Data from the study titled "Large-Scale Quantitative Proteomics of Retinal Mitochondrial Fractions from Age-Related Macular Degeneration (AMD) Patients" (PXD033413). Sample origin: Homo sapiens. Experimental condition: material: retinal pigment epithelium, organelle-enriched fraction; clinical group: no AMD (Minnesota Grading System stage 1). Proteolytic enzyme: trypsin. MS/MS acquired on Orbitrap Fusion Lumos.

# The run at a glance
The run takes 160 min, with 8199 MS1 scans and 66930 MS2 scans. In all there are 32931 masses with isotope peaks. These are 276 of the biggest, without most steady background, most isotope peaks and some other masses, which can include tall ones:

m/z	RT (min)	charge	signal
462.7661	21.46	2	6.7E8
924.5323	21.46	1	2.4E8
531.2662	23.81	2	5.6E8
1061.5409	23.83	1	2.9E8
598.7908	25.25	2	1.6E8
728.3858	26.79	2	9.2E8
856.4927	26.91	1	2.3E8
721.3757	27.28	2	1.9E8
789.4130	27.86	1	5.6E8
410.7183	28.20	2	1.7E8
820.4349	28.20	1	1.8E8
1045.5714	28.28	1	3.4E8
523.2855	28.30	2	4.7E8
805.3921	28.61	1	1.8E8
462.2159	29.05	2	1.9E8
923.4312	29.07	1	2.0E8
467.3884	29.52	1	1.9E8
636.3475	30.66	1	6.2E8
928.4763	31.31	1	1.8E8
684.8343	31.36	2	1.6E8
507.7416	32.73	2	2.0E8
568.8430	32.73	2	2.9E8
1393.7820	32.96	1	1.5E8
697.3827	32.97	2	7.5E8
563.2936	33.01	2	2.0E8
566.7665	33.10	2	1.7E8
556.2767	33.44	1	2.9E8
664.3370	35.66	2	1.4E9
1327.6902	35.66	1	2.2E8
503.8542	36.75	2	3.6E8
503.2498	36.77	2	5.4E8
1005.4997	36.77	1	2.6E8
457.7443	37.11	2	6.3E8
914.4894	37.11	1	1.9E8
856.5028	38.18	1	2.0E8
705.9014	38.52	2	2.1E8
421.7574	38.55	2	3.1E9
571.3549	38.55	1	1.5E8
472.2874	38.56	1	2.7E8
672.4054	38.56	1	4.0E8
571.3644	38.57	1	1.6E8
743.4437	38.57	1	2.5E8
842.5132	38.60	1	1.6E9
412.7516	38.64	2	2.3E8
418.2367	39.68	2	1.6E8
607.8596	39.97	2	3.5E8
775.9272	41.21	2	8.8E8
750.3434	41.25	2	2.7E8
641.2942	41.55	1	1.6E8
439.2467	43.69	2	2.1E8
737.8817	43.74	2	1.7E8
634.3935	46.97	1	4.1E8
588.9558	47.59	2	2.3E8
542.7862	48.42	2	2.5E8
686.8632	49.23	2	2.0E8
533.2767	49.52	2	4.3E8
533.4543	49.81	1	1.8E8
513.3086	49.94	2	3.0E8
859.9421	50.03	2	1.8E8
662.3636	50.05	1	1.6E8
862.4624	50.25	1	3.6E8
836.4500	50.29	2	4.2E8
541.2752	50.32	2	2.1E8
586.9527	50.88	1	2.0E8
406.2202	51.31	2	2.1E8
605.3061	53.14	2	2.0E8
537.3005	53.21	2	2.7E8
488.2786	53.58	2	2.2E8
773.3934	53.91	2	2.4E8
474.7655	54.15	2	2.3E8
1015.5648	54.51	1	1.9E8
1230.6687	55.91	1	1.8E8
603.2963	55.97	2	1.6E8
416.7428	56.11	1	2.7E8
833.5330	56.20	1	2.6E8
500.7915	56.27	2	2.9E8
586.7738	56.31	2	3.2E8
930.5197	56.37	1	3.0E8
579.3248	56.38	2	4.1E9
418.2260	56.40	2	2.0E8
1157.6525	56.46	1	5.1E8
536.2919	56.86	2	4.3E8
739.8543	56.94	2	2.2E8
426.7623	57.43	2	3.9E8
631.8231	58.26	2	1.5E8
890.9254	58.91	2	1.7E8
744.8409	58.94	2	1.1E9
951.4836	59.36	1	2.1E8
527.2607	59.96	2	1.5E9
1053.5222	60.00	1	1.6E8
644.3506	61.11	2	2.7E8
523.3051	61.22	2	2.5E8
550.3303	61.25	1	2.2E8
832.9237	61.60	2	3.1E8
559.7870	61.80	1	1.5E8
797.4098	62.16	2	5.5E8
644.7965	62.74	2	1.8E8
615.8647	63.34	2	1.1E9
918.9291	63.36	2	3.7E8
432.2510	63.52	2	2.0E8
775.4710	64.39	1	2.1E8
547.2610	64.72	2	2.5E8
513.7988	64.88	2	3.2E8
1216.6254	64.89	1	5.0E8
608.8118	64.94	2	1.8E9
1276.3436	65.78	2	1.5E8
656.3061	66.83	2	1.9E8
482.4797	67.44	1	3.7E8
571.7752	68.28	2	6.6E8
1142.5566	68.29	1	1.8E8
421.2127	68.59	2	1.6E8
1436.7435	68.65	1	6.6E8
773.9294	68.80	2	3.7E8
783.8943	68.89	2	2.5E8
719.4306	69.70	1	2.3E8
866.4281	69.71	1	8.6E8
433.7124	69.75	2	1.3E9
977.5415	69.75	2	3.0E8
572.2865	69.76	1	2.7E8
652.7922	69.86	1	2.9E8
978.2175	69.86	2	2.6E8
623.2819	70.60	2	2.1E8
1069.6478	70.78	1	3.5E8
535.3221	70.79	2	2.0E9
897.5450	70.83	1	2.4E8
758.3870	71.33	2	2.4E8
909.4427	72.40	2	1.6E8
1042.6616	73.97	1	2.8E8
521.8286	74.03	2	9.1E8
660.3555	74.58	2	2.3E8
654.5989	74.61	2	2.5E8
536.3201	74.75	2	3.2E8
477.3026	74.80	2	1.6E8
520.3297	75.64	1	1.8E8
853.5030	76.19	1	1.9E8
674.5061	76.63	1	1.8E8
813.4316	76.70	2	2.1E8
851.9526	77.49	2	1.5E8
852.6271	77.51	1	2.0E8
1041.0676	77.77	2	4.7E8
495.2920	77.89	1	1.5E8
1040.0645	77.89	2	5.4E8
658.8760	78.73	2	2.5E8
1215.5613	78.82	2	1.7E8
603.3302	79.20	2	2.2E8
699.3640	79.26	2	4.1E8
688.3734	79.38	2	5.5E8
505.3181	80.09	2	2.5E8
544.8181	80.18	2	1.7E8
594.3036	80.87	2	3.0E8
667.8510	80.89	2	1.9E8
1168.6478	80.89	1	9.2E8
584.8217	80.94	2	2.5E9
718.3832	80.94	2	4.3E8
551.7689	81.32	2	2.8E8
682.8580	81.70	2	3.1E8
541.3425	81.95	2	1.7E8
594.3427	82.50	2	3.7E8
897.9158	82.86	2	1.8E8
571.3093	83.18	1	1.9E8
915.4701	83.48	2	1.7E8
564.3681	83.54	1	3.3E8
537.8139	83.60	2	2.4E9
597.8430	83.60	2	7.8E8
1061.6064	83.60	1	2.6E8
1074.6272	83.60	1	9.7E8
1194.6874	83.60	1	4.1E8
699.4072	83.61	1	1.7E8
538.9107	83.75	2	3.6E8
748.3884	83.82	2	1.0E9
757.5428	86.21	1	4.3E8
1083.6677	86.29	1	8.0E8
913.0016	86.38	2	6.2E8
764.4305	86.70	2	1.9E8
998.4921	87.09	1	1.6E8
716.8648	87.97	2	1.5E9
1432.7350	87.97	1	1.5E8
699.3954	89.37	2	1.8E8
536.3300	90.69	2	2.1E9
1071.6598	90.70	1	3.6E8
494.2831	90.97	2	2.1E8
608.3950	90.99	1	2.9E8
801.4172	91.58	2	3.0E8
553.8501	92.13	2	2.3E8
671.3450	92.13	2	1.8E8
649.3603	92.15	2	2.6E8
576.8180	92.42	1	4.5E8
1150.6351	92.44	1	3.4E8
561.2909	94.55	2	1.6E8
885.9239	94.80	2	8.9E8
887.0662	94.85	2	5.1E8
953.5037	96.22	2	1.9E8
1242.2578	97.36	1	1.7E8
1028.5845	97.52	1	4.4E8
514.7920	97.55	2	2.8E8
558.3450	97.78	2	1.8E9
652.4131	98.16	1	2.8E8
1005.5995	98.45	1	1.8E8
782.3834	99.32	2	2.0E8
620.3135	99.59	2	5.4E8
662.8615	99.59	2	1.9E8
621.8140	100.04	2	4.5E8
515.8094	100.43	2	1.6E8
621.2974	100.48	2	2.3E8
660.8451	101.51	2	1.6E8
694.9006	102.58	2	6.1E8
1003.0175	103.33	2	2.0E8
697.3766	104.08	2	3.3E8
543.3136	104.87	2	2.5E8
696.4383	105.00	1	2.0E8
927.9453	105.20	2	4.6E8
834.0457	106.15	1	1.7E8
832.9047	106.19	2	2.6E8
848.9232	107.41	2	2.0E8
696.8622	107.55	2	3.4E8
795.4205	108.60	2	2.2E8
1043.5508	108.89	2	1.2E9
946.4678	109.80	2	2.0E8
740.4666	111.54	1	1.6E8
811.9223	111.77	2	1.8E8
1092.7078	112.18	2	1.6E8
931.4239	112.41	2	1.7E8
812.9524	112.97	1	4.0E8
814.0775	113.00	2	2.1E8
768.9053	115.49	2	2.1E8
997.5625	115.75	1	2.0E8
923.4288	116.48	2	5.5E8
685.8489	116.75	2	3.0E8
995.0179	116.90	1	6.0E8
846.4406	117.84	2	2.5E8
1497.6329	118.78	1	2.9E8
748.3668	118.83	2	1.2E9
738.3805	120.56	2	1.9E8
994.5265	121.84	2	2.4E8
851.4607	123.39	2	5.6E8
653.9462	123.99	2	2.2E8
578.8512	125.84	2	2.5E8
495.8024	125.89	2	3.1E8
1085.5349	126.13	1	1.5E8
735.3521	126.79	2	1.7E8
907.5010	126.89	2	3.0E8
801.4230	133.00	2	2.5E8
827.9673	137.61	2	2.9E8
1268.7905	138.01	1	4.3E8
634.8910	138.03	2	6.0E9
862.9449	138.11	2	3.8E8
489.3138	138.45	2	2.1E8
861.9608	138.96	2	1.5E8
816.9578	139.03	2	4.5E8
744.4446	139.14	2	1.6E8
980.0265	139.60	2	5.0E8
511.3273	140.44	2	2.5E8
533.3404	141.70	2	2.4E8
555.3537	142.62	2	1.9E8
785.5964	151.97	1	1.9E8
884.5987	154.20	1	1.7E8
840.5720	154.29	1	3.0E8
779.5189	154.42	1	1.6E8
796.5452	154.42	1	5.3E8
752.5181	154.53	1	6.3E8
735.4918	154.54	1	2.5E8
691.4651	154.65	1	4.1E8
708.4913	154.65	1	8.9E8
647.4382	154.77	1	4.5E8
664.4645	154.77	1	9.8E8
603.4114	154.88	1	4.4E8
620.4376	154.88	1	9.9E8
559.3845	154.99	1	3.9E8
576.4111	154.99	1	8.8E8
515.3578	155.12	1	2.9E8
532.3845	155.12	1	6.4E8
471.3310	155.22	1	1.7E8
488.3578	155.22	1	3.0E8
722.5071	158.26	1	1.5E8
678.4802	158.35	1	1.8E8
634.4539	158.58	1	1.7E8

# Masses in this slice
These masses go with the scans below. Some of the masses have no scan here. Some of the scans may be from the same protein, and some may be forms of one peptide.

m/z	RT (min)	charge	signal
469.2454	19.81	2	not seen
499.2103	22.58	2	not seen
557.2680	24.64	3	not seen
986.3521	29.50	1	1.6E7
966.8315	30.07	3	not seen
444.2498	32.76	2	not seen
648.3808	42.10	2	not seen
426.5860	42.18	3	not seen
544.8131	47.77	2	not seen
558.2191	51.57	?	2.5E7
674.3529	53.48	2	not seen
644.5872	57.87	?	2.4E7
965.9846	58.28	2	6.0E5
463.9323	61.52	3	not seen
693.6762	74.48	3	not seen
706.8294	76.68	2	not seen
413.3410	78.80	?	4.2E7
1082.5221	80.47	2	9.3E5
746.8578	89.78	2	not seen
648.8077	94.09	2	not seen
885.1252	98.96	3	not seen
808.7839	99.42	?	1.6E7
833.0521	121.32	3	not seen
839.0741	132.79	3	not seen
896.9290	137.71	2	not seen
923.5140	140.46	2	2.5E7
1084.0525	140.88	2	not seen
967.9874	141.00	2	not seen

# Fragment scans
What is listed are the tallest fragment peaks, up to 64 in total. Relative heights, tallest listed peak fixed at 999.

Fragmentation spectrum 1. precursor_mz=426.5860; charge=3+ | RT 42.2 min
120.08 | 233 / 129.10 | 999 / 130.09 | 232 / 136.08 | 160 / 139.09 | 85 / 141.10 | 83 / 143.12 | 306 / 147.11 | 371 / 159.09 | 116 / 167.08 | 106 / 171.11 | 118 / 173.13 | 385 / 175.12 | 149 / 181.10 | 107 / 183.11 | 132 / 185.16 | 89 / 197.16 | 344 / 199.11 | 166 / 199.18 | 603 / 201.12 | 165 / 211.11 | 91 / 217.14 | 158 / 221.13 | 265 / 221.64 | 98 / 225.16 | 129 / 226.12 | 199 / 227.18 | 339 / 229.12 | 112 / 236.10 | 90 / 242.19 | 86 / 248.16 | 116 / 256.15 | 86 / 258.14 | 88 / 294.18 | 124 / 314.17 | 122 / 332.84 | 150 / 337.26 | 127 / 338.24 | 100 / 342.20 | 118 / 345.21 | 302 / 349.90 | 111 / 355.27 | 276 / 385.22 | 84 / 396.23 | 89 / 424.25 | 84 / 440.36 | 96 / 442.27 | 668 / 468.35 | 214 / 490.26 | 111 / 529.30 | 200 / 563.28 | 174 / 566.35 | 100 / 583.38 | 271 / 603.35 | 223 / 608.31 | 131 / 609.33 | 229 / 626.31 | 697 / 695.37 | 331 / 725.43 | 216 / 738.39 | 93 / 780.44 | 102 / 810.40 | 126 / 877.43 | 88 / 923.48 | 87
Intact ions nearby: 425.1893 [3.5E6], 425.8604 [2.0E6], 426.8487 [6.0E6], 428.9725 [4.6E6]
Peak annotations: {"y(1) +K": 147.11, "y(2) +T": 248.16, "y(3) +P": 345.21, "y(4) +P": 442.27, "y(4)^2": 221.64, "y(5) +S": 529.30, "y(7) +PS[Dehydrated]": 695.37, "y(8) +D": 810.40, "y(9) +L": 923.48, "b(2) +KL": 242.19, "b(3) +L": 355.27, "b(4) +L": 468.35, "b(5) +D": 583.38, "y(1)-H2O": 129.10, "y(1)-NH3": 130.09, "y(4)-H2O": 424.25, "y(5)-H2O^2": 256.15, "b(2)-NH3": 225.16, "b(3)-H2O": 337.26, "b(3)-NH3": 338.24, "b(5)-NH3": 566.35, "a(4)": 440.36, "int. LLD": 342.20}
Leading candidate: KLLLDPS[Dehydrated]SPPTK
Estimated confidence: fair, 80%
Also possible: KLLLDPSS[Dehydrated]PPTK (speculative, 10%)
The fragments leave the site open.

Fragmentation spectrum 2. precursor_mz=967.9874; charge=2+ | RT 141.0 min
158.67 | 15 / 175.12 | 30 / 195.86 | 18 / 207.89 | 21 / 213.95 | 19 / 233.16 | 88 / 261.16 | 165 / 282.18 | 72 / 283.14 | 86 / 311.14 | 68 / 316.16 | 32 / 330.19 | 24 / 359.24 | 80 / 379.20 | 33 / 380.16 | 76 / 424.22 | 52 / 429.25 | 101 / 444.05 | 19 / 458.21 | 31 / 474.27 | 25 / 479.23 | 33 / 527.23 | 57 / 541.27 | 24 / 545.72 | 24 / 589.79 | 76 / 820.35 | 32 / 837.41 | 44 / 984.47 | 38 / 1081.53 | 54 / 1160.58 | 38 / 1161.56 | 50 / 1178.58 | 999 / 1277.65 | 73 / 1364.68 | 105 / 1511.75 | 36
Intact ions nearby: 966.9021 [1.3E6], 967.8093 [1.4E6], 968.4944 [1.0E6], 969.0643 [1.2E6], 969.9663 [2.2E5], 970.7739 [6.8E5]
Peak annotations: {"y(1) +R": 175.12, "y(3) +IA": 359.24, "y(7)": 837.41, "y(8) +F": 984.47, "y(9) +P": 1081.53, "y(9)^2": 541.27, "y(10) +P": 1178.58, "y(10)^2": 589.79, "y(11) +V": 1277.65, "y(12) +S": 1364.68, "y(13) +F": 1511.75, "b(2) +IF": 261.16, "b(3) +Y": 424.22, "y(10)-H2O": 1160.58, "y(10)-NH3": 1161.56, "a(2)": 233.16, "int. FY-CO": 283.14, "int. FY": 311.14, "int. PFA": 316.16, "int. FYF": 458.21, "int. PFAY": 479.23}
Leading candidate: IFYFSVPPFAYEDIAR
Estimated confidence: firm, 99%
Also possible: none close

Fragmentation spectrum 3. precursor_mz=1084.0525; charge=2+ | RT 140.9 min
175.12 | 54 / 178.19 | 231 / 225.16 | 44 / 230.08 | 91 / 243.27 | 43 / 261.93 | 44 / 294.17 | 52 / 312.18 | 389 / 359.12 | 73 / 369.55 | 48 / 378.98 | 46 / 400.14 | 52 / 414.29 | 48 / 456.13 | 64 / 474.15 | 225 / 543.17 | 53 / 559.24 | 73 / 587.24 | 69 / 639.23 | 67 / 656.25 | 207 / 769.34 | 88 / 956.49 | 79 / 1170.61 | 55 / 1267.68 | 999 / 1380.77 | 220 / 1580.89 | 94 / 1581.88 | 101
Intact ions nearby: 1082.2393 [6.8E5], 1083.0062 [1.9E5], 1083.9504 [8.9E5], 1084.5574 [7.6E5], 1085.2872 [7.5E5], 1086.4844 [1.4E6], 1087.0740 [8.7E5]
Peak annotations: {"y(1) +R": 175.12, "y(2) +H": 312.18, "y(10)": 1170.61, "y(11) +P": 1267.68, "y(12) +I": 1380.77, "y(14) +SI": 1580.89, "b(2) +N[Deamidated]N": 230.08, "b(3) +E": 359.12, "b(4) +D": 474.15, "b(5) +I": 587.24, "y(2)-H2O": 294.17, "b(4)-H2O": 456.13, "b(6)-H2O": 656.25, "b(7)-H2O": 769.34, "a(5)": 559.24}
Leading candidate: N[Deamidated]NEDISIIPPLFTVSVDHR
Estimated confidence: tentative, 60%
Also possible: NN[Deamidated]EDISIIPPLFTVSVDHR (tentative, 40%)
The fragments leave the site open.

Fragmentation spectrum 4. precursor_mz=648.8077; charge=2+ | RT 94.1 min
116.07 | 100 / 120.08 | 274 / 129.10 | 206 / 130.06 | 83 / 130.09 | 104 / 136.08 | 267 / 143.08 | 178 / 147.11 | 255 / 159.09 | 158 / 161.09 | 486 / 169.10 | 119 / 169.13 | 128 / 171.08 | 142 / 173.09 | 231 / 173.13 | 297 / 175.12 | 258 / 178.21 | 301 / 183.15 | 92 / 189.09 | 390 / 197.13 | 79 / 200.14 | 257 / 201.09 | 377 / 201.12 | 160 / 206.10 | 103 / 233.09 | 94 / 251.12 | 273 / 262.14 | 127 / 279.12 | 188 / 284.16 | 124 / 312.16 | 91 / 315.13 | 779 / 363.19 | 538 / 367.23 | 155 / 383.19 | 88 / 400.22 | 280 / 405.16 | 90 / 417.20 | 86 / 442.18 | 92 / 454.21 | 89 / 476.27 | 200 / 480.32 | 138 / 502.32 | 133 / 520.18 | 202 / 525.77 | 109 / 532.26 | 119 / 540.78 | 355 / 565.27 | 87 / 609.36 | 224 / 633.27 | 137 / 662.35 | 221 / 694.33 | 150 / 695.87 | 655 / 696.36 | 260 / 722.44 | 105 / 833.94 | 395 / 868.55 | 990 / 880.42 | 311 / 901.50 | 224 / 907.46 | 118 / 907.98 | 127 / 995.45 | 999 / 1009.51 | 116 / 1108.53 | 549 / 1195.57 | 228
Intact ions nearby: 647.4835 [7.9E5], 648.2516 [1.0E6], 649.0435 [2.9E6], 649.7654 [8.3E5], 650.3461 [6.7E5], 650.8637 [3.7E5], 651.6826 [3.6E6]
Peak annotations: {"y(1) +K": 147.11, "y(2) +D": 262.14, "y(3) +T": 363.19, "y(4) +I": 476.27, "y(5) +W": 662.35, "y(6) +W[Dioxidation]": 880.42, "y(7) +D": 995.45, "y(8) +L": 1108.53, "y(9) +S": 1195.57, "b(2) +TS": 189.09, "b(4) +LD": 417.20, "y(1)-H2O": 129.10, "y(1)-NH3": 130.09, "b(2)-H2O": 171.08, "b(3)-H2O": 284.16, "a(2)": 161.09, "int. DW[Dioxidation]W": 520.18, "int. LDW[Dioxidation]W": 633.27, "immonium W": 159.09}
Leading candidate: TSLDW[Dioxidation]WITDK
Estimated confidence: good, 85%
Also possible: none close

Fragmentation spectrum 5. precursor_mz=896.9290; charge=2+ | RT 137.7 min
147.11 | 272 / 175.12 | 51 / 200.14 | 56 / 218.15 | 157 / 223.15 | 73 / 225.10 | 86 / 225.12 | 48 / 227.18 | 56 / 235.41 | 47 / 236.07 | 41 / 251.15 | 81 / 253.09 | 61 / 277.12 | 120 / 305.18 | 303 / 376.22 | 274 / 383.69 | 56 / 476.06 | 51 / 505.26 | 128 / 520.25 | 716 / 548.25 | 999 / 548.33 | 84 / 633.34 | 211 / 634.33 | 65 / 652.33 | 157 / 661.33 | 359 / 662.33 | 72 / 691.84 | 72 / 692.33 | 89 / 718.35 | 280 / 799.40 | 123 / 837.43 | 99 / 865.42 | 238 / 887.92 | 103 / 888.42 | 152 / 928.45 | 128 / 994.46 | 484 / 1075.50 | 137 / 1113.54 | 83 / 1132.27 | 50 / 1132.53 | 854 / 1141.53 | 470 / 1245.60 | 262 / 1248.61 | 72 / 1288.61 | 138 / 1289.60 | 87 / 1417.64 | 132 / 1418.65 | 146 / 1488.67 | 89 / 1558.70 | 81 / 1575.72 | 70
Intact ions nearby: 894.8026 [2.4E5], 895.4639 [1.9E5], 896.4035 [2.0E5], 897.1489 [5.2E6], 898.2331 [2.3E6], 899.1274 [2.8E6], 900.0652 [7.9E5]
Peak annotations: {"y(1) +K": 147.11, "y(2) +A": 218.15, "y(3) +S": 305.18, "y(4) +A": 376.22, "y(5) +E": 505.26, "y(6) +F": 652.33, "y(7) +F": 799.40, "y(8) +E": 928.45, "y(9) +F": 1075.50, "y(10) +G": 1132.53, "y(11) +L": 1245.60, "y(12)^2 +H": 691.84, "b(2) +[Gln->pyro-Glu]-QL": 225.12, "b(5) +ADH": 548.25, "b(6) +L": 661.33, "b(7) +G": 718.35, "b(8) +F": 865.42, "b(9) +E": 994.46, "b(10) +F": 1141.53, "b(11) +F": 1288.61, "b(12) +E": 1417.64, "b(13) +A": 1488.67, "b(14) +S": 1575.72, "y(2)-H2O": 200.14, "y(6)-H2O": 634.33, "b(14)-NH3": 1558.70, "a(5)": 520.25, "a(6)": 633.34, "a(8)": 837.43, "a(10)": 1113.54, "precursor-H2O^2": 887.92, "precursor-NH3^2": 888.42, "int. HL-CO": 223.15, "int. DH-CO": 225.10, "int. HL": 251.15, "int. DH": 253.09, "int. FE": 277.12, "y(12)^2 M+1": 692.33, "b(12) M+1": 1418.65}
Leading candidate: [Gln->pyro-Glu]-QLADHLGFEFFEASAK
Estimated confidence: firm, 99%
Also possible: none close

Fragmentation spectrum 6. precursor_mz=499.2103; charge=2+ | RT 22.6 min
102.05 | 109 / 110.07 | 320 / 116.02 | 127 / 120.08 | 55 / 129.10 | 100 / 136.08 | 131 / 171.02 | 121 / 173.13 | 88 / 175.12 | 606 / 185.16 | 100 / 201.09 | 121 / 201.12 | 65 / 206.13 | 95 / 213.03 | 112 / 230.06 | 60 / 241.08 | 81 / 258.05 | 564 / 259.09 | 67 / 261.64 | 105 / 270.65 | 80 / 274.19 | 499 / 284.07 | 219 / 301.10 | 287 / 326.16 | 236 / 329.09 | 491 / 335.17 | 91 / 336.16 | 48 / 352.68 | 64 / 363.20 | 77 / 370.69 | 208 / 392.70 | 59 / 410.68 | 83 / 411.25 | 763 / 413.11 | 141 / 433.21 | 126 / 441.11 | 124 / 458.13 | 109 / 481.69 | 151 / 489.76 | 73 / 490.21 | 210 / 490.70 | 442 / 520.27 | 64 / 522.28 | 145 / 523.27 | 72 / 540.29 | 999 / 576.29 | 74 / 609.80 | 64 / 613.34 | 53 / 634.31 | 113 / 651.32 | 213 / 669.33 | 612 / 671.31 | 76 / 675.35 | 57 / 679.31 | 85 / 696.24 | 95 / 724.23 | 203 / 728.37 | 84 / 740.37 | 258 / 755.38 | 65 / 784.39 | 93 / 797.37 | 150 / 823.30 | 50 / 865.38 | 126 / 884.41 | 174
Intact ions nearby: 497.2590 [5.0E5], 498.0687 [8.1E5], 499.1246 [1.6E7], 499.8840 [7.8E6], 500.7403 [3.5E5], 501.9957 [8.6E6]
Peak annotations: {"y(1) +R": 175.12, "y(2) +V": 274.19, "y(3) +H": 411.25, "y(4) +E": 540.29, "y(4)^2": 270.65, "y(5) +E": 669.33, "y(5)^2": 335.17, "y(6) +A": 740.37, "y(6)^2": 370.69, "b(2) +C[Carbamidomethyl]N[Ammonia-loss]": 258.05, "b(3) +A": 329.09, "b(4) +E": 458.13, "b(6) +EH": 724.23, "b(7) +V": 823.30, "y(4)-H2O": 522.28, "y(4)-H2O^2": 261.64, "y(5)-H2O": 651.32, "y(5)-H2O^2": 326.16, "y(7)-NH3^2": 410.68, "b(4)-NH3": 441.11, "a(2)": 230.06, "a(3)": 301.10, "a(6)": 696.24, "precursor-H2O^2": 490.21, "precursor-NH3^2": 490.70, "int. AE": 201.09, "int. EE-H2O": 241.08, "int. EE": 259.09, "immonium E": 102.05, "immonium H": 110.07}
Leading candidate: C[Carbamidomethyl]N[Ammonia-loss]AEEHVR
Estimated confidence: good, 90%
Also possible: none close

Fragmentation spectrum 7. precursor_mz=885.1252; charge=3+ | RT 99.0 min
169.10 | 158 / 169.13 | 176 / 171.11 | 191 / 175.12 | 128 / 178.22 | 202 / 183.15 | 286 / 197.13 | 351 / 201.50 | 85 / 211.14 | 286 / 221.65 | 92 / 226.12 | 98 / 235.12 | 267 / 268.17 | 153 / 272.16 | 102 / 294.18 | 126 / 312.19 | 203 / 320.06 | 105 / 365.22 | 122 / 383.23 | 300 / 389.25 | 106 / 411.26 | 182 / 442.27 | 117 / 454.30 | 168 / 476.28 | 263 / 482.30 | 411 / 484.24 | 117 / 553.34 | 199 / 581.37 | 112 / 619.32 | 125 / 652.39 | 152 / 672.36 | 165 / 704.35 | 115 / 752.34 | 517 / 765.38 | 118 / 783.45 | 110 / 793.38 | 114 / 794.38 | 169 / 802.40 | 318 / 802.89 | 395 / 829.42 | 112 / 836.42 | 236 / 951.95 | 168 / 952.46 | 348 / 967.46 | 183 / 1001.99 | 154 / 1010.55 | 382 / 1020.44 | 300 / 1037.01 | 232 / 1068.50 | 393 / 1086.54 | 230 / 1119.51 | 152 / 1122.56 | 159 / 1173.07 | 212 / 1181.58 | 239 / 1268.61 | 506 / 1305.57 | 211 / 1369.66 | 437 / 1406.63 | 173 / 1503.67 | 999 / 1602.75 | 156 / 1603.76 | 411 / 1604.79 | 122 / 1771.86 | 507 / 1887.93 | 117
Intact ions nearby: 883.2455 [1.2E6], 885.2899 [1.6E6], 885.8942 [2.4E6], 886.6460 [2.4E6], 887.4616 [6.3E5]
Peak annotations: {"y(1) +R": 175.12, "y(3) +TL": 389.25, "y(4) +S": 476.28, "y(7) +SSD": 765.38, "y(8) +A": 836.42, "y(9) +M": 967.46, "y(9)^2": 484.24, "y(10) +T": 1068.50, "y(11) +I": 1181.58, "y(12) +S": 1268.61, "y(13) +T": 1369.66, "y(15) +PH": 1603.76, "y(15)^2": 802.40, "y(17) +PA": 1771.86, "y(18)^2 +M": 951.95, "y(20)^2 +AV": 1037.01, "y(21)^2 +V": 1086.54, "b(2) +VP": 197.13, "b(4) +LT": 411.26, "b(5) +A": 482.30, "b(6) +V": 581.37, "y(15)-H2O^2": 793.38, "a(2)": 169.13, "a(5)": 454.30, "int. AV": 171.11, "int. PL-CO": 183.15, "int. PL": 211.14, "int. PH": 235.12, "int. TAV": 272.16, "int. PLT-H2O": 294.18, "int. PLT": 312.19, "int. PLTA": 383.23, "y(15)^2 M+1": 802.89, "y(18)^2 M+1": 952.46}
Leading candidate: VPLTAVAVMPAPHTSITMASSDSTLR
Estimated confidence: firm, 99%
Also possible: none close
Probably co-isolated: APVPTGEVYFADSFDR, charge 2, m/z 885.92; its peaks: b(2) 169.10, b(3) 268.17, b(4) 365.22, y(8) 1020.44, y(9) 1119.51, y(11) 1305.57, y(12) 1406.63, y(13) 1503.67, y(14) 1602.75

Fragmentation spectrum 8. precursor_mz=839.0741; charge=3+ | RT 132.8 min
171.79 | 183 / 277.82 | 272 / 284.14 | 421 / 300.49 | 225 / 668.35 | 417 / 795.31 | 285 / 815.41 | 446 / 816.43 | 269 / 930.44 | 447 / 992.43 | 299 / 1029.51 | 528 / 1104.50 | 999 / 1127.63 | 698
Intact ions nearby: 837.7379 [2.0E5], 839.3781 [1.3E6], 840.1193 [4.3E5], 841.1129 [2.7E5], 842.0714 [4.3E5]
Peak annotations: {"y(6)": 668.35, "y(7) +F": 815.41, "y(8) +D": 930.44, "y(9) +V": 1029.51, "b(7)": 795.31, "b(10) +PVL": 1104.50, "int. PW": 284.14}
Leading candidate: [Gln->pyro-Glu]-QGDPNYHPVLPWVVDFTTPHGR
Estimated confidence: good, 90%
Also possible: none close

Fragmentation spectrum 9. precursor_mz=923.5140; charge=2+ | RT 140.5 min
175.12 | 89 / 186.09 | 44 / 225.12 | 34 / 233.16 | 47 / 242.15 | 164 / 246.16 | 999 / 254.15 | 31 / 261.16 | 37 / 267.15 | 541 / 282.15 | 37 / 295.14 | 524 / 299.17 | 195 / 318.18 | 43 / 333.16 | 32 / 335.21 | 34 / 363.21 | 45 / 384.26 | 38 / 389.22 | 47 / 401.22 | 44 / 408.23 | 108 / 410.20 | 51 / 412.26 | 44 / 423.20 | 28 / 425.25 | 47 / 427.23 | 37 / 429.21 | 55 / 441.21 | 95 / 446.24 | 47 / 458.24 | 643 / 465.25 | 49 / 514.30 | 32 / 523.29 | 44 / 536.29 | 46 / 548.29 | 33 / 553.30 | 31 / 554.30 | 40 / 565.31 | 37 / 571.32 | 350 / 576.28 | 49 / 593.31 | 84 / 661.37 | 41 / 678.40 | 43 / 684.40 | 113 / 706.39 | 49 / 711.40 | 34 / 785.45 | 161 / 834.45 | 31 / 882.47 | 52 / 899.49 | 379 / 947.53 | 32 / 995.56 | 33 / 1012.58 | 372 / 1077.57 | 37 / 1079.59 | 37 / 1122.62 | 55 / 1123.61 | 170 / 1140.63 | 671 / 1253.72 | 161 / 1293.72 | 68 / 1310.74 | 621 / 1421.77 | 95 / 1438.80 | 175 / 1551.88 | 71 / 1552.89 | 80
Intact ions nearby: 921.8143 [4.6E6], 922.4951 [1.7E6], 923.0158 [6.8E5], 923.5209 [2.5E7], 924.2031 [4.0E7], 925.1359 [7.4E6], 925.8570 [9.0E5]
Peak annotations: {"y(1) +R": 175.12, "y(2) +A": 246.16, "y(4) +PD": 458.24, "y(5) +L": 571.32, "y(6) +I": 684.40, "y(7) +T": 785.45, "y(8) +N": 899.49, "y(9) +L": 1012.58, "y(10) +Q": 1140.63, "y(11) +I": 1253.72, "y(12) +G": 1310.74, "y(13) +Q": 1438.80, "y(14) +L": 1551.88, "b(2) +FF": 295.14, "b(3) +L": 408.23, "b(4) +Q": 536.29, "b(5) +G": 593.31, "b(6) +I": 706.39, "b(7) +Q": 834.45, "b(8) +L": 947.53, "y(4)-NH3": 441.21, "y(5)-H2O": 553.30, "y(5)-NH3": 554.30, "y(8)-NH3": 882.47, "y(9)-NH3": 995.56, "y(10)-H2O": 1122.62, "y(10)-NH3": 1123.61, "y(12)-NH3": 1293.72, "y(13)-NH3": 1421.77, "b(5)-NH3": 576.28, "a(2)": 267.15, "a(5)": 565.31, "a(6)": 678.40, "int. QG": 186.09, "int. FL-CO": 233.16, "int. LQ": 242.15, "int. FL": 261.16, "int. LQG": 299.17, "int. FLQ": 389.22, "int. LQGI": 412.26, "int. QGIQ": 427.23, "int. FLQG": 446.24, "y(14) M+1": 1552.89}
Leading candidate: FFLQGIQLNTILPDAR
Estimated confidence: firm, 99%
Also possible: none close

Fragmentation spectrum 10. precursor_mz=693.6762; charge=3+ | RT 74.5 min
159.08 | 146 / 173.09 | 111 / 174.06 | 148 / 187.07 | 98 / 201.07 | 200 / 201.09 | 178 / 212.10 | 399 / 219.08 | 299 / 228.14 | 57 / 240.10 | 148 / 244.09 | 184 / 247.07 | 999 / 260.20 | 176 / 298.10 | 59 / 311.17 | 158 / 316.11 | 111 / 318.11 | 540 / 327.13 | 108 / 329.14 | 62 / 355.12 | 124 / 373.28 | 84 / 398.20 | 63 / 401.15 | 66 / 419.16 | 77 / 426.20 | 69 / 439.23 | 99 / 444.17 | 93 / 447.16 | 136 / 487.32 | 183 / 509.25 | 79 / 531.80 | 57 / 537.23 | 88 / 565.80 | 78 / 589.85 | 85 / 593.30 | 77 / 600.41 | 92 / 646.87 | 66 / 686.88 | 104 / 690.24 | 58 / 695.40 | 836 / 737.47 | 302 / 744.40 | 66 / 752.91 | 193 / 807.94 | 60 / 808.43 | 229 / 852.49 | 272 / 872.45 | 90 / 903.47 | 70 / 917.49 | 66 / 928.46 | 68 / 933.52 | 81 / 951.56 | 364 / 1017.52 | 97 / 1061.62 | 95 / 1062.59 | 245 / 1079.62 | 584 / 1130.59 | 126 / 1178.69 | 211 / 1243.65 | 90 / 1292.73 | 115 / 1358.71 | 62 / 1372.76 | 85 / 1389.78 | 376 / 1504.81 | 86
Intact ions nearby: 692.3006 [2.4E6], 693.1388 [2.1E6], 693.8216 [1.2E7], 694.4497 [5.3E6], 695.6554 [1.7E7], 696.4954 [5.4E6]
Peak annotations: {"y(2) +LK": 260.20, "y(3) +L": 373.28, "y(4) +N": 487.32, "y(5) +L": 600.41, "y(6) +H": 737.47, "y(7) +D": 852.49, "y(8) +V": 951.56, "y(9) +Q": 1079.62, "y(10) +V": 1178.69, "y(10)^2": 589.85, "y(11) +N": 1292.73, "y(11)^2": 646.87, "y(12) +P": 1389.78, "y(12)^2": 695.40, "y(13) +D": 1504.81, "y(13)^2": 752.91, "b(2) +MD": 247.07, "b(3) +A": 318.11, "b(4) +E": 447.16, "b(6) +QD": 690.24, "y(9)-H2O": 1061.62, "y(9)-NH3": 1062.59, "y(9)-NH3^2": 531.80, "y(12)-NH3": 1372.76, "y(12)-NH3^2": 686.88, "y(13)-NH3^2": 744.40, "y(14)-H2O^2": 807.94, "y(14)-NH3^2": 808.43, "y(15)-H2O^2": 872.45, "a(2)": 219.08, "a(4)": 419.16, "int. DA-CO": 159.08, "int. AE-CO": 173.09, "int. DA": 187.07, "int. AE": 201.09, "int. PN": 212.10, "int. VQ": 228.14, "int. QD": 244.09, "int. DAE-H2O": 298.10, "int. PNV": 311.17, "int. DAE": 316.11, "int. DPN": 327.13, "int. AEQ": 329.14, "int. PNVQ": 439.23, "int. DAEQ": 444.17}
Leading candidate: MDAEQDPNVQVDHLNLLK
Estimated confidence: firm, 99%
Also possible: none close

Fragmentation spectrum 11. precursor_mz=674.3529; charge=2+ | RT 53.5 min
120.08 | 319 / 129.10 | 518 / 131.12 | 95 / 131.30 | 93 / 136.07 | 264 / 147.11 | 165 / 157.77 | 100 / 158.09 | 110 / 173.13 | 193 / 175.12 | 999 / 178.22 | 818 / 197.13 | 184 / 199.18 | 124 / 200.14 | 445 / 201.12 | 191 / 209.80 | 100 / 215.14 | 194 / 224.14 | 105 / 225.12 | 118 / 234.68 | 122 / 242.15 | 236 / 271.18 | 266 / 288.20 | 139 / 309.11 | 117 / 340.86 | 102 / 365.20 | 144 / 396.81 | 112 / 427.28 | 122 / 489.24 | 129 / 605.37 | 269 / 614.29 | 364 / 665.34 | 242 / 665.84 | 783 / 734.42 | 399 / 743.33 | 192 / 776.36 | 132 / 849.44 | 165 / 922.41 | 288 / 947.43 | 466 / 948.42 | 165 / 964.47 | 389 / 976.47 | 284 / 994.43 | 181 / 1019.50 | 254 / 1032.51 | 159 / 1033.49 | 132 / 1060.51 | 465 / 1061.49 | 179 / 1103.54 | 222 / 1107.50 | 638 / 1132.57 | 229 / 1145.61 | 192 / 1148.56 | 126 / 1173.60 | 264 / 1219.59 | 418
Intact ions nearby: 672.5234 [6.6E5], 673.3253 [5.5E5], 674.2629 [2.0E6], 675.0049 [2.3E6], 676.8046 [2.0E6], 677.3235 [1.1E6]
Peak annotations: {"y(1) +R": 175.12, "y(2) +I": 288.20, "y(5) +GFI": 605.37, "y(6) +E": 734.42, "y(7) +D": 849.44, "y(8) +D": 964.47, "b(5)": 614.29, "b(6) +E": 743.33, "b(8) +GF": 947.43, "b(9) +I": 1060.51, "b(10) +I": 1173.60, "y(1)-NH3": 158.09, "y(2)-NH3": 271.18, "y(9)-NH3": 1103.54, "a(2)": 200.14, "a(9)": 1032.51, "precursor-H2O^2": 665.34, "precursor-NH3^2": 665.84, "immonium F": 120.08}
Leading candidate: NIRDDEGFIIR
Estimated confidence: firm, 99%
Also possible: none close

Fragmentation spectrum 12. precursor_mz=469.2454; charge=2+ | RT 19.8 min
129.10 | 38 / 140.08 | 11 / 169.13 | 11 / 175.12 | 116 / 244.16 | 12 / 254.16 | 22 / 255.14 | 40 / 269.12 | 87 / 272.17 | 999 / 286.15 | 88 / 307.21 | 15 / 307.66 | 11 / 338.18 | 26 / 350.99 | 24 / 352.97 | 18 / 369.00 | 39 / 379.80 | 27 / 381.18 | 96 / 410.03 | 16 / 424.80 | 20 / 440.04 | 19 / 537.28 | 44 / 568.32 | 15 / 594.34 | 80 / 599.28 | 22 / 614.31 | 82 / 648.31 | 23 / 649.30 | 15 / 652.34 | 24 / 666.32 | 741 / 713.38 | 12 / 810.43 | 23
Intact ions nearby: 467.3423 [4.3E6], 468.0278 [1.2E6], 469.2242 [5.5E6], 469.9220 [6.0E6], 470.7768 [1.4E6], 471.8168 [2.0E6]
Peak annotations: {"y(1) +R": 175.12, "y(2) +P": 272.17, "y(6)": 652.34, "b(2) +ER": 286.15, "b(6)": 666.32, "y(2)-H2O": 254.16, "y(2)-NH3": 255.14, "y(5)-H2O": 537.28, "b(2)-NH3": 269.12, "b(6)-H2O": 648.31, "int. PPAD": 381.18}
Leading candidate: ERPPADPR
Estimated confidence: good, 90%
Also possible: none close

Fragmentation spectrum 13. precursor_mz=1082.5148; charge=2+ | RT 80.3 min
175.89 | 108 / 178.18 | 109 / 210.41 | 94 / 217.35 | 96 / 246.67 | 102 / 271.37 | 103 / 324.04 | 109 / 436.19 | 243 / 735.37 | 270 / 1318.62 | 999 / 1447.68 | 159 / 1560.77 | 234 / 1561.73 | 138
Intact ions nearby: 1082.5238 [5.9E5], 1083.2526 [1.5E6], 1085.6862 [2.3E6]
Peak annotations: {"y(3) +C[Carbamidomethyl]EK": 436.19, "y(6) +SLV": 735.37, "y(12)": 1318.62, "y(13) +E": 1447.68, "y(14) +L": 1560.77}
Leading candidate: MTANSVLEPGNSEVSLVC[Carbamidomethyl]EK
Estimated confidence: good, 90%
Also possible: none close

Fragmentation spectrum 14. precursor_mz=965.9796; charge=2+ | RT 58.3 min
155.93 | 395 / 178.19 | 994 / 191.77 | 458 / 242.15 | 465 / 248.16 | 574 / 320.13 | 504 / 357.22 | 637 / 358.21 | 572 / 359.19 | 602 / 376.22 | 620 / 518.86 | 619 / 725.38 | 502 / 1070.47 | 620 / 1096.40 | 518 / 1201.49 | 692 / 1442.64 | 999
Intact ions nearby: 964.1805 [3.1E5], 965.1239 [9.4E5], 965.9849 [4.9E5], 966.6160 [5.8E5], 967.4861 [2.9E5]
Peak annotations: {"y(2) +TK": 248.16, "y(3) +Q": 376.22, "b(3) +SLR": 357.22, "b(10)": 1070.47, "b(11) +M": 1201.49, "b(13) +QL": 1442.64, "y(3)-H2O": 358.21, "y(3)-NH3": 359.19, "int. QL": 242.15}
Leading candidate: SLRPGEEDEGMQLLQTK
Estimated confidence: good, 90%
Also possible: none close

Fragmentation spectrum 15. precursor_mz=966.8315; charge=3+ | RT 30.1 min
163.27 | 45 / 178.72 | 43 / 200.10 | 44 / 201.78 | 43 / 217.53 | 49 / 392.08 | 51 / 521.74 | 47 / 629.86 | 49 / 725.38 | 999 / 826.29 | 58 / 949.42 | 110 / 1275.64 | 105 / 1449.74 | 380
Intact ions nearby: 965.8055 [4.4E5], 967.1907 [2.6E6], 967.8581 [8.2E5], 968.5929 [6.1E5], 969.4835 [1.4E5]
Peak annotations: {"b(14)": 1449.74, "b(14)^2": 725.38}
Leading candidate: APLGPRESGGHHRPGSYLDM[Oxidation]KIHLEK
Estimated confidence: tentative, 60%
Also possible: none close

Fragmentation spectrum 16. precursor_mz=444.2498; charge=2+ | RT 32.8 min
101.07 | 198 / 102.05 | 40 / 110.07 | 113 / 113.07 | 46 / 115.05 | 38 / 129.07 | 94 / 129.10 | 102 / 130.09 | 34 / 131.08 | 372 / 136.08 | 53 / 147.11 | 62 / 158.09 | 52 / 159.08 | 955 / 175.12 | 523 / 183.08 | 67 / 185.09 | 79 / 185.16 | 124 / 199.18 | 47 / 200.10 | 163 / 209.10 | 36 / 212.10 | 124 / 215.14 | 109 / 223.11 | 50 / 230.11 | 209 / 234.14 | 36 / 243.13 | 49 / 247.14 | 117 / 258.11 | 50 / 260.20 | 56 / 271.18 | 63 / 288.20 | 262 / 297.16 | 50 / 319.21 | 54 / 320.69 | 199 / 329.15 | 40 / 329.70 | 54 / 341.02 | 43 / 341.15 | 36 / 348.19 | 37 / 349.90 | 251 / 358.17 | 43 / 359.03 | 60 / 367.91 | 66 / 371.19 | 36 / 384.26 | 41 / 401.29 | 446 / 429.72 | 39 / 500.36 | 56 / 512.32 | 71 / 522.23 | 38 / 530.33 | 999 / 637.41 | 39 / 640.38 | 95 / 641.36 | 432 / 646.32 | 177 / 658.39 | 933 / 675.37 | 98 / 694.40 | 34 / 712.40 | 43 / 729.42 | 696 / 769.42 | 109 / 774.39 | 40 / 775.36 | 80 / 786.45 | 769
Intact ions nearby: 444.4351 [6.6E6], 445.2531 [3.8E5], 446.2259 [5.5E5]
Peak annotations: {"y(1) +R": 175.12, "y(2) +L": 288.20, "y(3) +L": 401.29, "y(4) +E": 530.33, "y(5) +Q": 658.39, "y(5)^2": 329.70, "y(6) +A": 729.42, "y(7) +G": 786.45, "b(2) +TG": 159.08, "b(3) +A": 230.11, "b(4) +Q": 358.17, "y(1)-NH3": 158.09, "y(2)-NH3": 271.18, "y(3)-NH3": 384.26, "y(4)-H2O": 512.32, "y(5)-H2O": 640.38, "y(5)-NH3": 641.36, "y(5)-H2O^2": 320.69, "y(6)-NH3": 712.40, "y(7)-NH3": 769.42, "b(3)-H2O": 212.10, "b(4)-NH3": 341.15, "a(2)": 131.08, "int. GA": 129.07, "int. AQ": 200.10, "int. EL-CO": 215.14, "int. EL": 243.13, "int. QE": 258.11, "int. AQE": 329.15, "int. QEL": 371.19, "immonium Q": 101.07, "immonium E": 102.05}
Leading candidate: TGAQELLR
Estimated confidence: firm, 99%
Also possible: none close

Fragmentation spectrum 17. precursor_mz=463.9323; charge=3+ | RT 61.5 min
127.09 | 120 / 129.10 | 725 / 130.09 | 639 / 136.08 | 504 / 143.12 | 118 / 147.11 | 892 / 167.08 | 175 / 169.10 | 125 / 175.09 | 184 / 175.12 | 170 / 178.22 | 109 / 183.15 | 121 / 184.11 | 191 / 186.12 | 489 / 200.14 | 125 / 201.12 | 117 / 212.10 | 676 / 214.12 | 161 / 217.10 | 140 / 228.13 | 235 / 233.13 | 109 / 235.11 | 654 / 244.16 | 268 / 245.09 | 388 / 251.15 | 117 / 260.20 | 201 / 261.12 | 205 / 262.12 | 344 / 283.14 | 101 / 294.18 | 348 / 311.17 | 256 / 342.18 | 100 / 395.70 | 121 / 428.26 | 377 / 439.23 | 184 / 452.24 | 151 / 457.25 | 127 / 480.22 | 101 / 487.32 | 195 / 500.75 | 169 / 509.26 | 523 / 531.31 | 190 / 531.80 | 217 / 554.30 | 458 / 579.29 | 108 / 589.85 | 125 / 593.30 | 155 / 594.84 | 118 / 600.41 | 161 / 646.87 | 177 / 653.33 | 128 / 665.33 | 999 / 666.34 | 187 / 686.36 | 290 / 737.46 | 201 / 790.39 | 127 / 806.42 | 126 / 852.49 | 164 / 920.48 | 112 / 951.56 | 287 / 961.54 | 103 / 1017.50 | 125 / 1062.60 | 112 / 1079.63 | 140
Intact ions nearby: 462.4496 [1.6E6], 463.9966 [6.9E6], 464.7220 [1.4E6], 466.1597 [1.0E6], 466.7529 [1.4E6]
Compared with scan 10, the neutral mass is about 689.23 Da lighter. Shared peaks include scan 10's y(4), y(5), y(6), y(7), y(8), y(9), y(10)^2 and y(11)^2.
Peak annotations: {"y(1) +K": 147.11, "y(2) +L": 260.20, "y(4) +NL": 487.32, "y(4)^2": 244.16, "y(5) +L": 600.41, "y(6) +H": 737.46, "y(7) +D": 852.49, "y(8) +V": 951.56, "y(9) +Q": 1079.63, "y(10)^2 +V": 589.85, "y(11)^2 +N": 646.87, "b(2) +PN": 212.10, "b(3) +V": 311.17, "b(4) +Q": 439.23, "b(6) +VD": 653.33, "b(7) +H": 790.39, "b(7)^2": 395.70, "b(8)^2 +L": 452.24, "b(9) +N": 1017.50, "b(9)^2": 509.26, "y(1)-H2O": 129.10, "y(1)-NH3": 130.09, "y(9)-NH3": 1062.60, "y(9)-H2O^2": 531.31, "y(9)-NH3^2": 531.80, "b(9)-NH3^2": 500.75, "a(2)": 184.11, "int. NV-CO": 186.12, "int. VQ-CO": 200.14, "int. NV": 214.12, "int. VQ": 228.13, "int. HL": 251.15, "int. QVDH": 480.22}
Leading candidate: PNVQVDHLNLLK
Estimated confidence: firm, 99%
Also possible: none close

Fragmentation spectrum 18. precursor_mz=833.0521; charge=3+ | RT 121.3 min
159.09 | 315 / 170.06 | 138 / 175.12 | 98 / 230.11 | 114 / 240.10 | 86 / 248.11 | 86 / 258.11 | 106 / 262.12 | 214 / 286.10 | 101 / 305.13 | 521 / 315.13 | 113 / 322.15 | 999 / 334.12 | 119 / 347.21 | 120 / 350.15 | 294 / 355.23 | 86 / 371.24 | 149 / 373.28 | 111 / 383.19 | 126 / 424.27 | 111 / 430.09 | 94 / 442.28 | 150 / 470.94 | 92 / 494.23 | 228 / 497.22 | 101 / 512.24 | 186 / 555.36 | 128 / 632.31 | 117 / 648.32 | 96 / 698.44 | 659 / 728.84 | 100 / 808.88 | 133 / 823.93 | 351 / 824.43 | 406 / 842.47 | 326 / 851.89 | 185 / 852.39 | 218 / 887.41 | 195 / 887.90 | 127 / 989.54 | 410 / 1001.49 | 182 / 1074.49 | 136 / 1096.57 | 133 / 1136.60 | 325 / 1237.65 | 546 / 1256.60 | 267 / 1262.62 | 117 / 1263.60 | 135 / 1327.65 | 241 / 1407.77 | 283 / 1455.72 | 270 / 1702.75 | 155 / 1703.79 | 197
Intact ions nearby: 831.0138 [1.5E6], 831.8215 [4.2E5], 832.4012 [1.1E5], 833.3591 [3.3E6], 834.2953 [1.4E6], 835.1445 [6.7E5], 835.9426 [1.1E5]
Peak annotations: {"y(3) +LLK": 373.28, "y(6) +PLD": 698.44, "y(9) +C[Carbamidomethyl]TH": 1096.57, "y(10) +C[Carbamidomethyl]": 1256.60, "y(11) +A": 1327.65, "y(13) +GA": 1455.72, "y(15) +SC[Carbamidomethyl]": 1702.75, "y(15)^2": 851.89, "y(16)^2 +A": 887.41, "y(20)^2": 1074.49, "b(2) +WY": 350.15, "b(3) +F": 497.22, "a(2)": 322.15, "int. FGG": 262.12, "immonium W": 159.09, "y(15)^2 M+1": 852.39}
Leading candidate: WYFGGLASC[Carbamidomethyl]GAAC[Carbamidomethyl]C[Carbamidomethyl]THPLDLLK
Estimated confidence: good, 90%
Also possible: none close
Probably co-isolated: QEGLTFFGTELAPVR, charge 2, m/z 832.93; its peaks: y(1) 175.12, b(2) 258.11, b(3) 315.13, y(3) 371.24, y(4) 442.28, y(5) 555.36, y(8) 842.47, y(9) 989.54, y(10) 1136.60, y(11) 1237.65

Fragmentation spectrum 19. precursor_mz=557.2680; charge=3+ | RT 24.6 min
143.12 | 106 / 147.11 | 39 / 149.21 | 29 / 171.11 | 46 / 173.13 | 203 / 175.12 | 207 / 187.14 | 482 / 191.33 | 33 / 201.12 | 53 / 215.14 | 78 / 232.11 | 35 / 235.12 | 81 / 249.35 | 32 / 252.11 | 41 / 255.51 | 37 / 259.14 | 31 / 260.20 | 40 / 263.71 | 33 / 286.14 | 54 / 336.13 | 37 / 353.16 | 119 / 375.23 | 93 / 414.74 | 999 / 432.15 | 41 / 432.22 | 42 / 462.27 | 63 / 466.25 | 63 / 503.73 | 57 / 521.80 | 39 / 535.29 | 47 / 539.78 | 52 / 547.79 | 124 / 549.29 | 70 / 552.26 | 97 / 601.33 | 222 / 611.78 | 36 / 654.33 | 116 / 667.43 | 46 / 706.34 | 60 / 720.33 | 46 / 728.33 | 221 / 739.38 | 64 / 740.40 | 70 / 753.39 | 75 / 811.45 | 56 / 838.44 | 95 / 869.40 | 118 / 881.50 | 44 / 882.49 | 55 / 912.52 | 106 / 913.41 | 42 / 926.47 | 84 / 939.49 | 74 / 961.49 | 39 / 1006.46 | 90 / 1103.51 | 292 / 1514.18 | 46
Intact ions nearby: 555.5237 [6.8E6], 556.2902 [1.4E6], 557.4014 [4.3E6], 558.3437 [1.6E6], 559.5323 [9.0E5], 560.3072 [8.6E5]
Peak annotations: {"y(1) +R": 175.12, "y(3) +SL": 375.23, "y(4) +S": 462.27, "y(6) +ED": 706.34, "y(7) +Y": 869.40, "y(8) +H": 1006.46, "y(8)^2": 503.73, "y(9) +P": 1103.51, "y(9)^2": 552.26, "y(12)^2 +TNH": 728.33, "b(2) +TL": 215.14, "y(10)-H2O^2": 611.78, "a(2)": 187.14, "int. TNH": 353.16}
Leading candidate: TLTNHPHYEDSSLR
Estimated confidence: firm, 99%
Also possible: none close

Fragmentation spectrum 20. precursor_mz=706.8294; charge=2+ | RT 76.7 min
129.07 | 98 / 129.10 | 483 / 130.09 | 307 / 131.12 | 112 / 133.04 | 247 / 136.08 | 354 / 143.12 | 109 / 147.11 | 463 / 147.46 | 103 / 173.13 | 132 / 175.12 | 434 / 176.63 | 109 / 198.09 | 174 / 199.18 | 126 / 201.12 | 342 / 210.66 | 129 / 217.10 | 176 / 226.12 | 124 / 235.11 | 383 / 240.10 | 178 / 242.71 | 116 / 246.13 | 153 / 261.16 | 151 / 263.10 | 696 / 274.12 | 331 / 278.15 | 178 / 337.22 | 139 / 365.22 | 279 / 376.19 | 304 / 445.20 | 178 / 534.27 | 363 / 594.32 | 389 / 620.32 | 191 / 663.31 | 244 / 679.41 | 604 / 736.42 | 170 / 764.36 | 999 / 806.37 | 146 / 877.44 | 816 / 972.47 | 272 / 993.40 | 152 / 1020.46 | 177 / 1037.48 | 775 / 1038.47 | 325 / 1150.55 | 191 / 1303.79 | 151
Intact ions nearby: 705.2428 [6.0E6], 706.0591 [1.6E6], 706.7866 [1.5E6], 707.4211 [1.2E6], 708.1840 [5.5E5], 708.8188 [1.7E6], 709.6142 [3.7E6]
Peak annotations: {"y(1) +K": 147.11, "y(2) +M": 278.15, "y(4) +QQ": 534.27, "y(5) +E": 663.31, "y(6) +T": 764.36, "y(7) +L": 877.44, "y(8) +C[Carbamidomethyl]": 1037.48, "y(9) +L": 1150.55, "b(2) +FD": 263.10, "b(3) +L": 376.19, "y(1)-H2O": 129.10, "y(1)-NH3": 130.09, "y(8)-NH3": 1020.46, "a(2)": 235.11, "int. LC[Carbamidomethyl]-CO": 246.13, "int. LC[Carbamidomethyl]": 274.12, "immonium C(cam)": 133.04}
Leading candidate: FDLC[Carbamidomethyl]LTEQQMK
Estimated confidence: firm, 99%
Also possible: none close

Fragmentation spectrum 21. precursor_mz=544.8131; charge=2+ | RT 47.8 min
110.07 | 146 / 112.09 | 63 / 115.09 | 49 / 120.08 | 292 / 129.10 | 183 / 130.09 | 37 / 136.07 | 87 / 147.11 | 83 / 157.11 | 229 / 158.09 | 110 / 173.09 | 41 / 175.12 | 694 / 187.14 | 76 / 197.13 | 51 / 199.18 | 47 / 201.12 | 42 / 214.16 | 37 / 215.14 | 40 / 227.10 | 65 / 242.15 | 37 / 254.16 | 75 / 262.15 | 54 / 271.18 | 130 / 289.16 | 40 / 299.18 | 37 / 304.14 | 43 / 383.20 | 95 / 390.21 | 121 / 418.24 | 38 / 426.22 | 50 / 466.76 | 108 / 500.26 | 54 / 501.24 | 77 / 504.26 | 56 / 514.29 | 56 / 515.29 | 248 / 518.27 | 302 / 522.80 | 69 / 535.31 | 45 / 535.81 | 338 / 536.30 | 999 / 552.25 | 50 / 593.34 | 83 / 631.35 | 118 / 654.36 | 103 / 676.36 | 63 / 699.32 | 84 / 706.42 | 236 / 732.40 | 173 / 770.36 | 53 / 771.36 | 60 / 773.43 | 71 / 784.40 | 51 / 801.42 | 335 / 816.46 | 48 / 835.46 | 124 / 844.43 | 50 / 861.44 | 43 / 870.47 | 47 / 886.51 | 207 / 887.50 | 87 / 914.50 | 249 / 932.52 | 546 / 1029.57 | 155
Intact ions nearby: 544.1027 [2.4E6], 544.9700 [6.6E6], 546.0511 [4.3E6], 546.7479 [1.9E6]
Peak annotations: {"y(1) +R": 175.12, "y(5)": 593.34, "y(6) +I": 706.42, "y(7) +E": 835.46, "y(7)^2": 418.24, "y(8) +P": 932.52, "y(8)^2": 466.76, "b(2) +RP": 254.16, "b(3) +E": 383.20, "b(6) +IGT": 654.36, "b(7) +F": 801.42, "b(8) +L": 914.50, "y(1)-H2O": 157.11, "y(1)-NH3": 158.09, "y(2)-NH3": 271.18, "b(7)-NH3": 784.40, "a(7)": 773.43, "a(8)": 886.51, "precursor-H2O^2": 535.81, "precursor-NH3^2": 536.30, "int. PE": 227.10, "immonium R-NH3": 112.09, "immonium F": 120.08}
Leading candidate: RPEIGTFLR
Estimated confidence: firm, 99%
Also possible: none close
Probably co-isolated: KYEMFAQTLQQSR, charge 3, m/z 543.94; its peaks: y(2) 262.15, y(3) 390.21, y(4) 518.27, b(4) 552.25, y(5) 631.35, y(6) 732.40, b(6) 770.36

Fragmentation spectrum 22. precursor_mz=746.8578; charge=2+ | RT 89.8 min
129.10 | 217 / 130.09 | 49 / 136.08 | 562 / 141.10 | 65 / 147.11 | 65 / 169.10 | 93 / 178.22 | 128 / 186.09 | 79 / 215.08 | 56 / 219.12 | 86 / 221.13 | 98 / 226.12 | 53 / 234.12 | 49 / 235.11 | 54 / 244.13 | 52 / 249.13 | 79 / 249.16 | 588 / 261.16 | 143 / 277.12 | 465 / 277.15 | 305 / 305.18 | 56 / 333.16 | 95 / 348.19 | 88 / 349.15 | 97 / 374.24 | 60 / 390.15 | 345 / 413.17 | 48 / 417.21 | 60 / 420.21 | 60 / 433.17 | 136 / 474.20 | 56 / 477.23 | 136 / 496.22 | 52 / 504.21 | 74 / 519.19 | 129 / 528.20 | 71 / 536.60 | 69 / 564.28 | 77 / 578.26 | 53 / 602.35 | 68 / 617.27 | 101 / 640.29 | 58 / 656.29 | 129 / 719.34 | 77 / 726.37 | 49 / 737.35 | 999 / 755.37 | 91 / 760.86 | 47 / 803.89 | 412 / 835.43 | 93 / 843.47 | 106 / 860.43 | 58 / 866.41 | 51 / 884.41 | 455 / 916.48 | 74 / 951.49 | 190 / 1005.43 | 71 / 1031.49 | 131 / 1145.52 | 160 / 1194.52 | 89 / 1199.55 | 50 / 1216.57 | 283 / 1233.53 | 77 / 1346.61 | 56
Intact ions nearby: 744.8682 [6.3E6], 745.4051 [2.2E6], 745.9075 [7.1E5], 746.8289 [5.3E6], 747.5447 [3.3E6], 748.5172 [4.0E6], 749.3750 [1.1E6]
Peak annotations: {"y(1) +K": 147.11, "y(3) +AS": 305.18, "y(4) +D": 420.21, "y(5) +G": 477.23, "y(6) +Y": 640.29, "y(7) +P": 737.35, "y(8) +F": 884.41, "y(9) +F": 1031.49, "y(10) +N": 1145.52, "y(11) +A": 1216.57, "b(2) +IY": 277.15, "b(3) +A": 348.19, "b(12)": 1346.61, "y(1)-H2O": 129.10, "y(1)-NH3": 130.09, "y(7)-H2O": 719.34, "y(8)-H2O": 866.41, "a(2)": 249.16, "int. AN": 186.09, "int. YA": 235.11, "int. ANF": 333.16, "int. YAN": 349.15, "int. PYGD": 433.17, "int. YANF": 496.22, "int. PYGDA": 504.21, "immonium Y": 136.08}
Leading candidate: IYANFFPYGDASK
Estimated confidence: firm, 99%
Also possible: none close

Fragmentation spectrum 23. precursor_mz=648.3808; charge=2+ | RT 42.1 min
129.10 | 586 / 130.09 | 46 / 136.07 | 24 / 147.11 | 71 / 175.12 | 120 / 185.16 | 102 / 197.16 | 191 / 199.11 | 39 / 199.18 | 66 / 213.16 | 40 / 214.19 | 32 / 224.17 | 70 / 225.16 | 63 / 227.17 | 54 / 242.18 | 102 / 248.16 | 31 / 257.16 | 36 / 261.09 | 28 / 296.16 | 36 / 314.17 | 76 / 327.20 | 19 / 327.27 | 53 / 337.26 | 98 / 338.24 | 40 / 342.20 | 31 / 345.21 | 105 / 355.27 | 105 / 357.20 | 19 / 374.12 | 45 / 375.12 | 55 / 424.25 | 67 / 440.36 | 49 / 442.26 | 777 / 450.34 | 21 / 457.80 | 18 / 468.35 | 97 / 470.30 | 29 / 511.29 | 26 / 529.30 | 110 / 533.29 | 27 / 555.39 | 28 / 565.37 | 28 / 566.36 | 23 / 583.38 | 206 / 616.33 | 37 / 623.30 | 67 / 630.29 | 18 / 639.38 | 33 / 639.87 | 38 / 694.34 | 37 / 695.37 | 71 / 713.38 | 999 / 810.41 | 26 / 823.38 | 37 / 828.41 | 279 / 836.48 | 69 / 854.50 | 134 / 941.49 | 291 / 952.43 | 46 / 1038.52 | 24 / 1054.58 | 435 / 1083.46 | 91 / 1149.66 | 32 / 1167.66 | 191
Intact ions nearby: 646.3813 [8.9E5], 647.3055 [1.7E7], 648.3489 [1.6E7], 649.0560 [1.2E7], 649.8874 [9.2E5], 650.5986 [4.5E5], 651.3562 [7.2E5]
Peak annotations: {"y(1) +K": 147.11, "y(2) +T": 248.16, "y(3) +P": 345.21, "y(4) +P": 442.26, "y(5) +S": 529.30, "y(6) +S": 616.33, "y(7) +P": 713.38, "y(7)^2": 357.20, "y(8) +D": 828.41, "y(9) +L": 941.49, "y(10) +L": 1054.58, "y(11) +L": 1167.66, "b(2) +KL": 242.18, "b(3) +L": 355.27, "b(4) +L": 468.35, "b(5) +D": 583.38, "b(8) +PSS": 854.50, "b(11) +PPT": 1149.66, "y(1)-H2O": 129.10, "y(1)-NH3": 130.09, "y(3)-H2O": 327.20, "y(4)-H2O": 424.25, "y(5)-H2O": 511.29, "y(7)-H2O": 695.37, "y(8)-H2O": 810.41, "b(2)-H2O": 224.17, "b(2)-NH3": 225.16, "b(3)-H2O": 337.26, "b(3)-NH3": 338.24, "b(4)-H2O": 450.34, "b(5)-H2O": 565.37, "b(8)-H2O": 836.48, "a(2)": 214.19, "a(3)": 327.27, "a(4)": 440.36, "a(5)": 555.39, "precursor-H2O^2": 639.38, "precursor-NH3^2": 639.87, "int. PT": 199.11, "int. LL-CO": 199.18, "int. LL": 227.17, "int. PPT": 296.16, "int. LLD": 342.20}
Leading candidate: KLLLDPSSPPTK
Estimated confidence: firm, 99%
Also possible: none close

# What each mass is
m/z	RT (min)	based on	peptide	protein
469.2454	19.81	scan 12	ERPPADPR	LSR
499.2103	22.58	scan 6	C[Carbamidomethyl]N[Ammonia-loss]AEEHVR	LAMP1
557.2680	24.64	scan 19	TLTNHPHYEDSSLR	DPY19L3
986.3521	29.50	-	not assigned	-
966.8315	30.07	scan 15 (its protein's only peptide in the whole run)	APLGPRESGGHHRPGSYLDM[Oxidation]KIHLEK (uncertain)	CEP126, if the peptide is right (rests on one peptide)
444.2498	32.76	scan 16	TGAQELLR	GSN
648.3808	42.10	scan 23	KLLLDPSSPPTK	LAMTOR1
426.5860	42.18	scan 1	KLLLDPS[Dehydrated]SPPTK (site uncertain)	LAMTOR1
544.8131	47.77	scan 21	RPEIGTFLR	TMEM245
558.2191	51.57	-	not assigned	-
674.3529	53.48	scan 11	NIRDDEGFIIR	MYO6
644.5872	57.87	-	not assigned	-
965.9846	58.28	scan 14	SLRPGEEDEGMQLLQTK	STRA6
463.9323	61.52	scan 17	PNVQVDHLNLLK	NUCB1
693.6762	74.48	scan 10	MDAEQDPNVQVDHLNLLK	NUCB1
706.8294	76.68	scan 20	FDLC[Carbamidomethyl]LTEQQMK	MRPL19
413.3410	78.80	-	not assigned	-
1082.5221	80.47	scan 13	MTANSVLEPGNSEVSLVC[Carbamidomethyl]EK	RO60
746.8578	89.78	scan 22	IYANFFPYGDASK	HPCAL1 (or a close relative)
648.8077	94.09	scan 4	TSLDW[Dioxidation]WITDK	SCARB2
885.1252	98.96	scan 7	VPLTAVAVMPAPHTSITMASSDSTLR	WDR81
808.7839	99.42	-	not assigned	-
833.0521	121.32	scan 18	WYFGGLASC[Carbamidomethyl]GAAC[Carbamidomethyl]C[Carbamidomethyl]THPLDLLK	SLC25A10
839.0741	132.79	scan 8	[Gln->pyro-Glu]-QGDPNYHPVLPWVVDFTTPHGR	WDR81
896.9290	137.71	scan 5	[Gln->pyro-Glu]-QLADHLGFEFFEASAK	RAB3A
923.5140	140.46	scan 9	FFLQGIQLNTILPDAR	LAMP1
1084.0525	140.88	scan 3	N[Deamidated]NEDISIIPPLFTVSVDHR (site uncertain)	SSR4
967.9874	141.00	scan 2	IFYFSVPPFAYEDIAR	H6PD

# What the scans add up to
- Scans 6 and 9: 2 peptides of Lysosome-associated membrane glycoprotein 1 (LAMP1, P11279). These scans cover residues 299-314 and 338-345 of its 417 residues.
- Scans 7 and 8: 2 peptides of WD repeat-containing protein 81 (WDR81, Q562E7). These scans cover residues 374-395 and 1740-1765 of its 1941 residues.
- Scans 10 and 17: 2 peptides of Nucleobindin-1 (NUCB1, Q02818). These scans cover residues 119-136 of its 461 residues.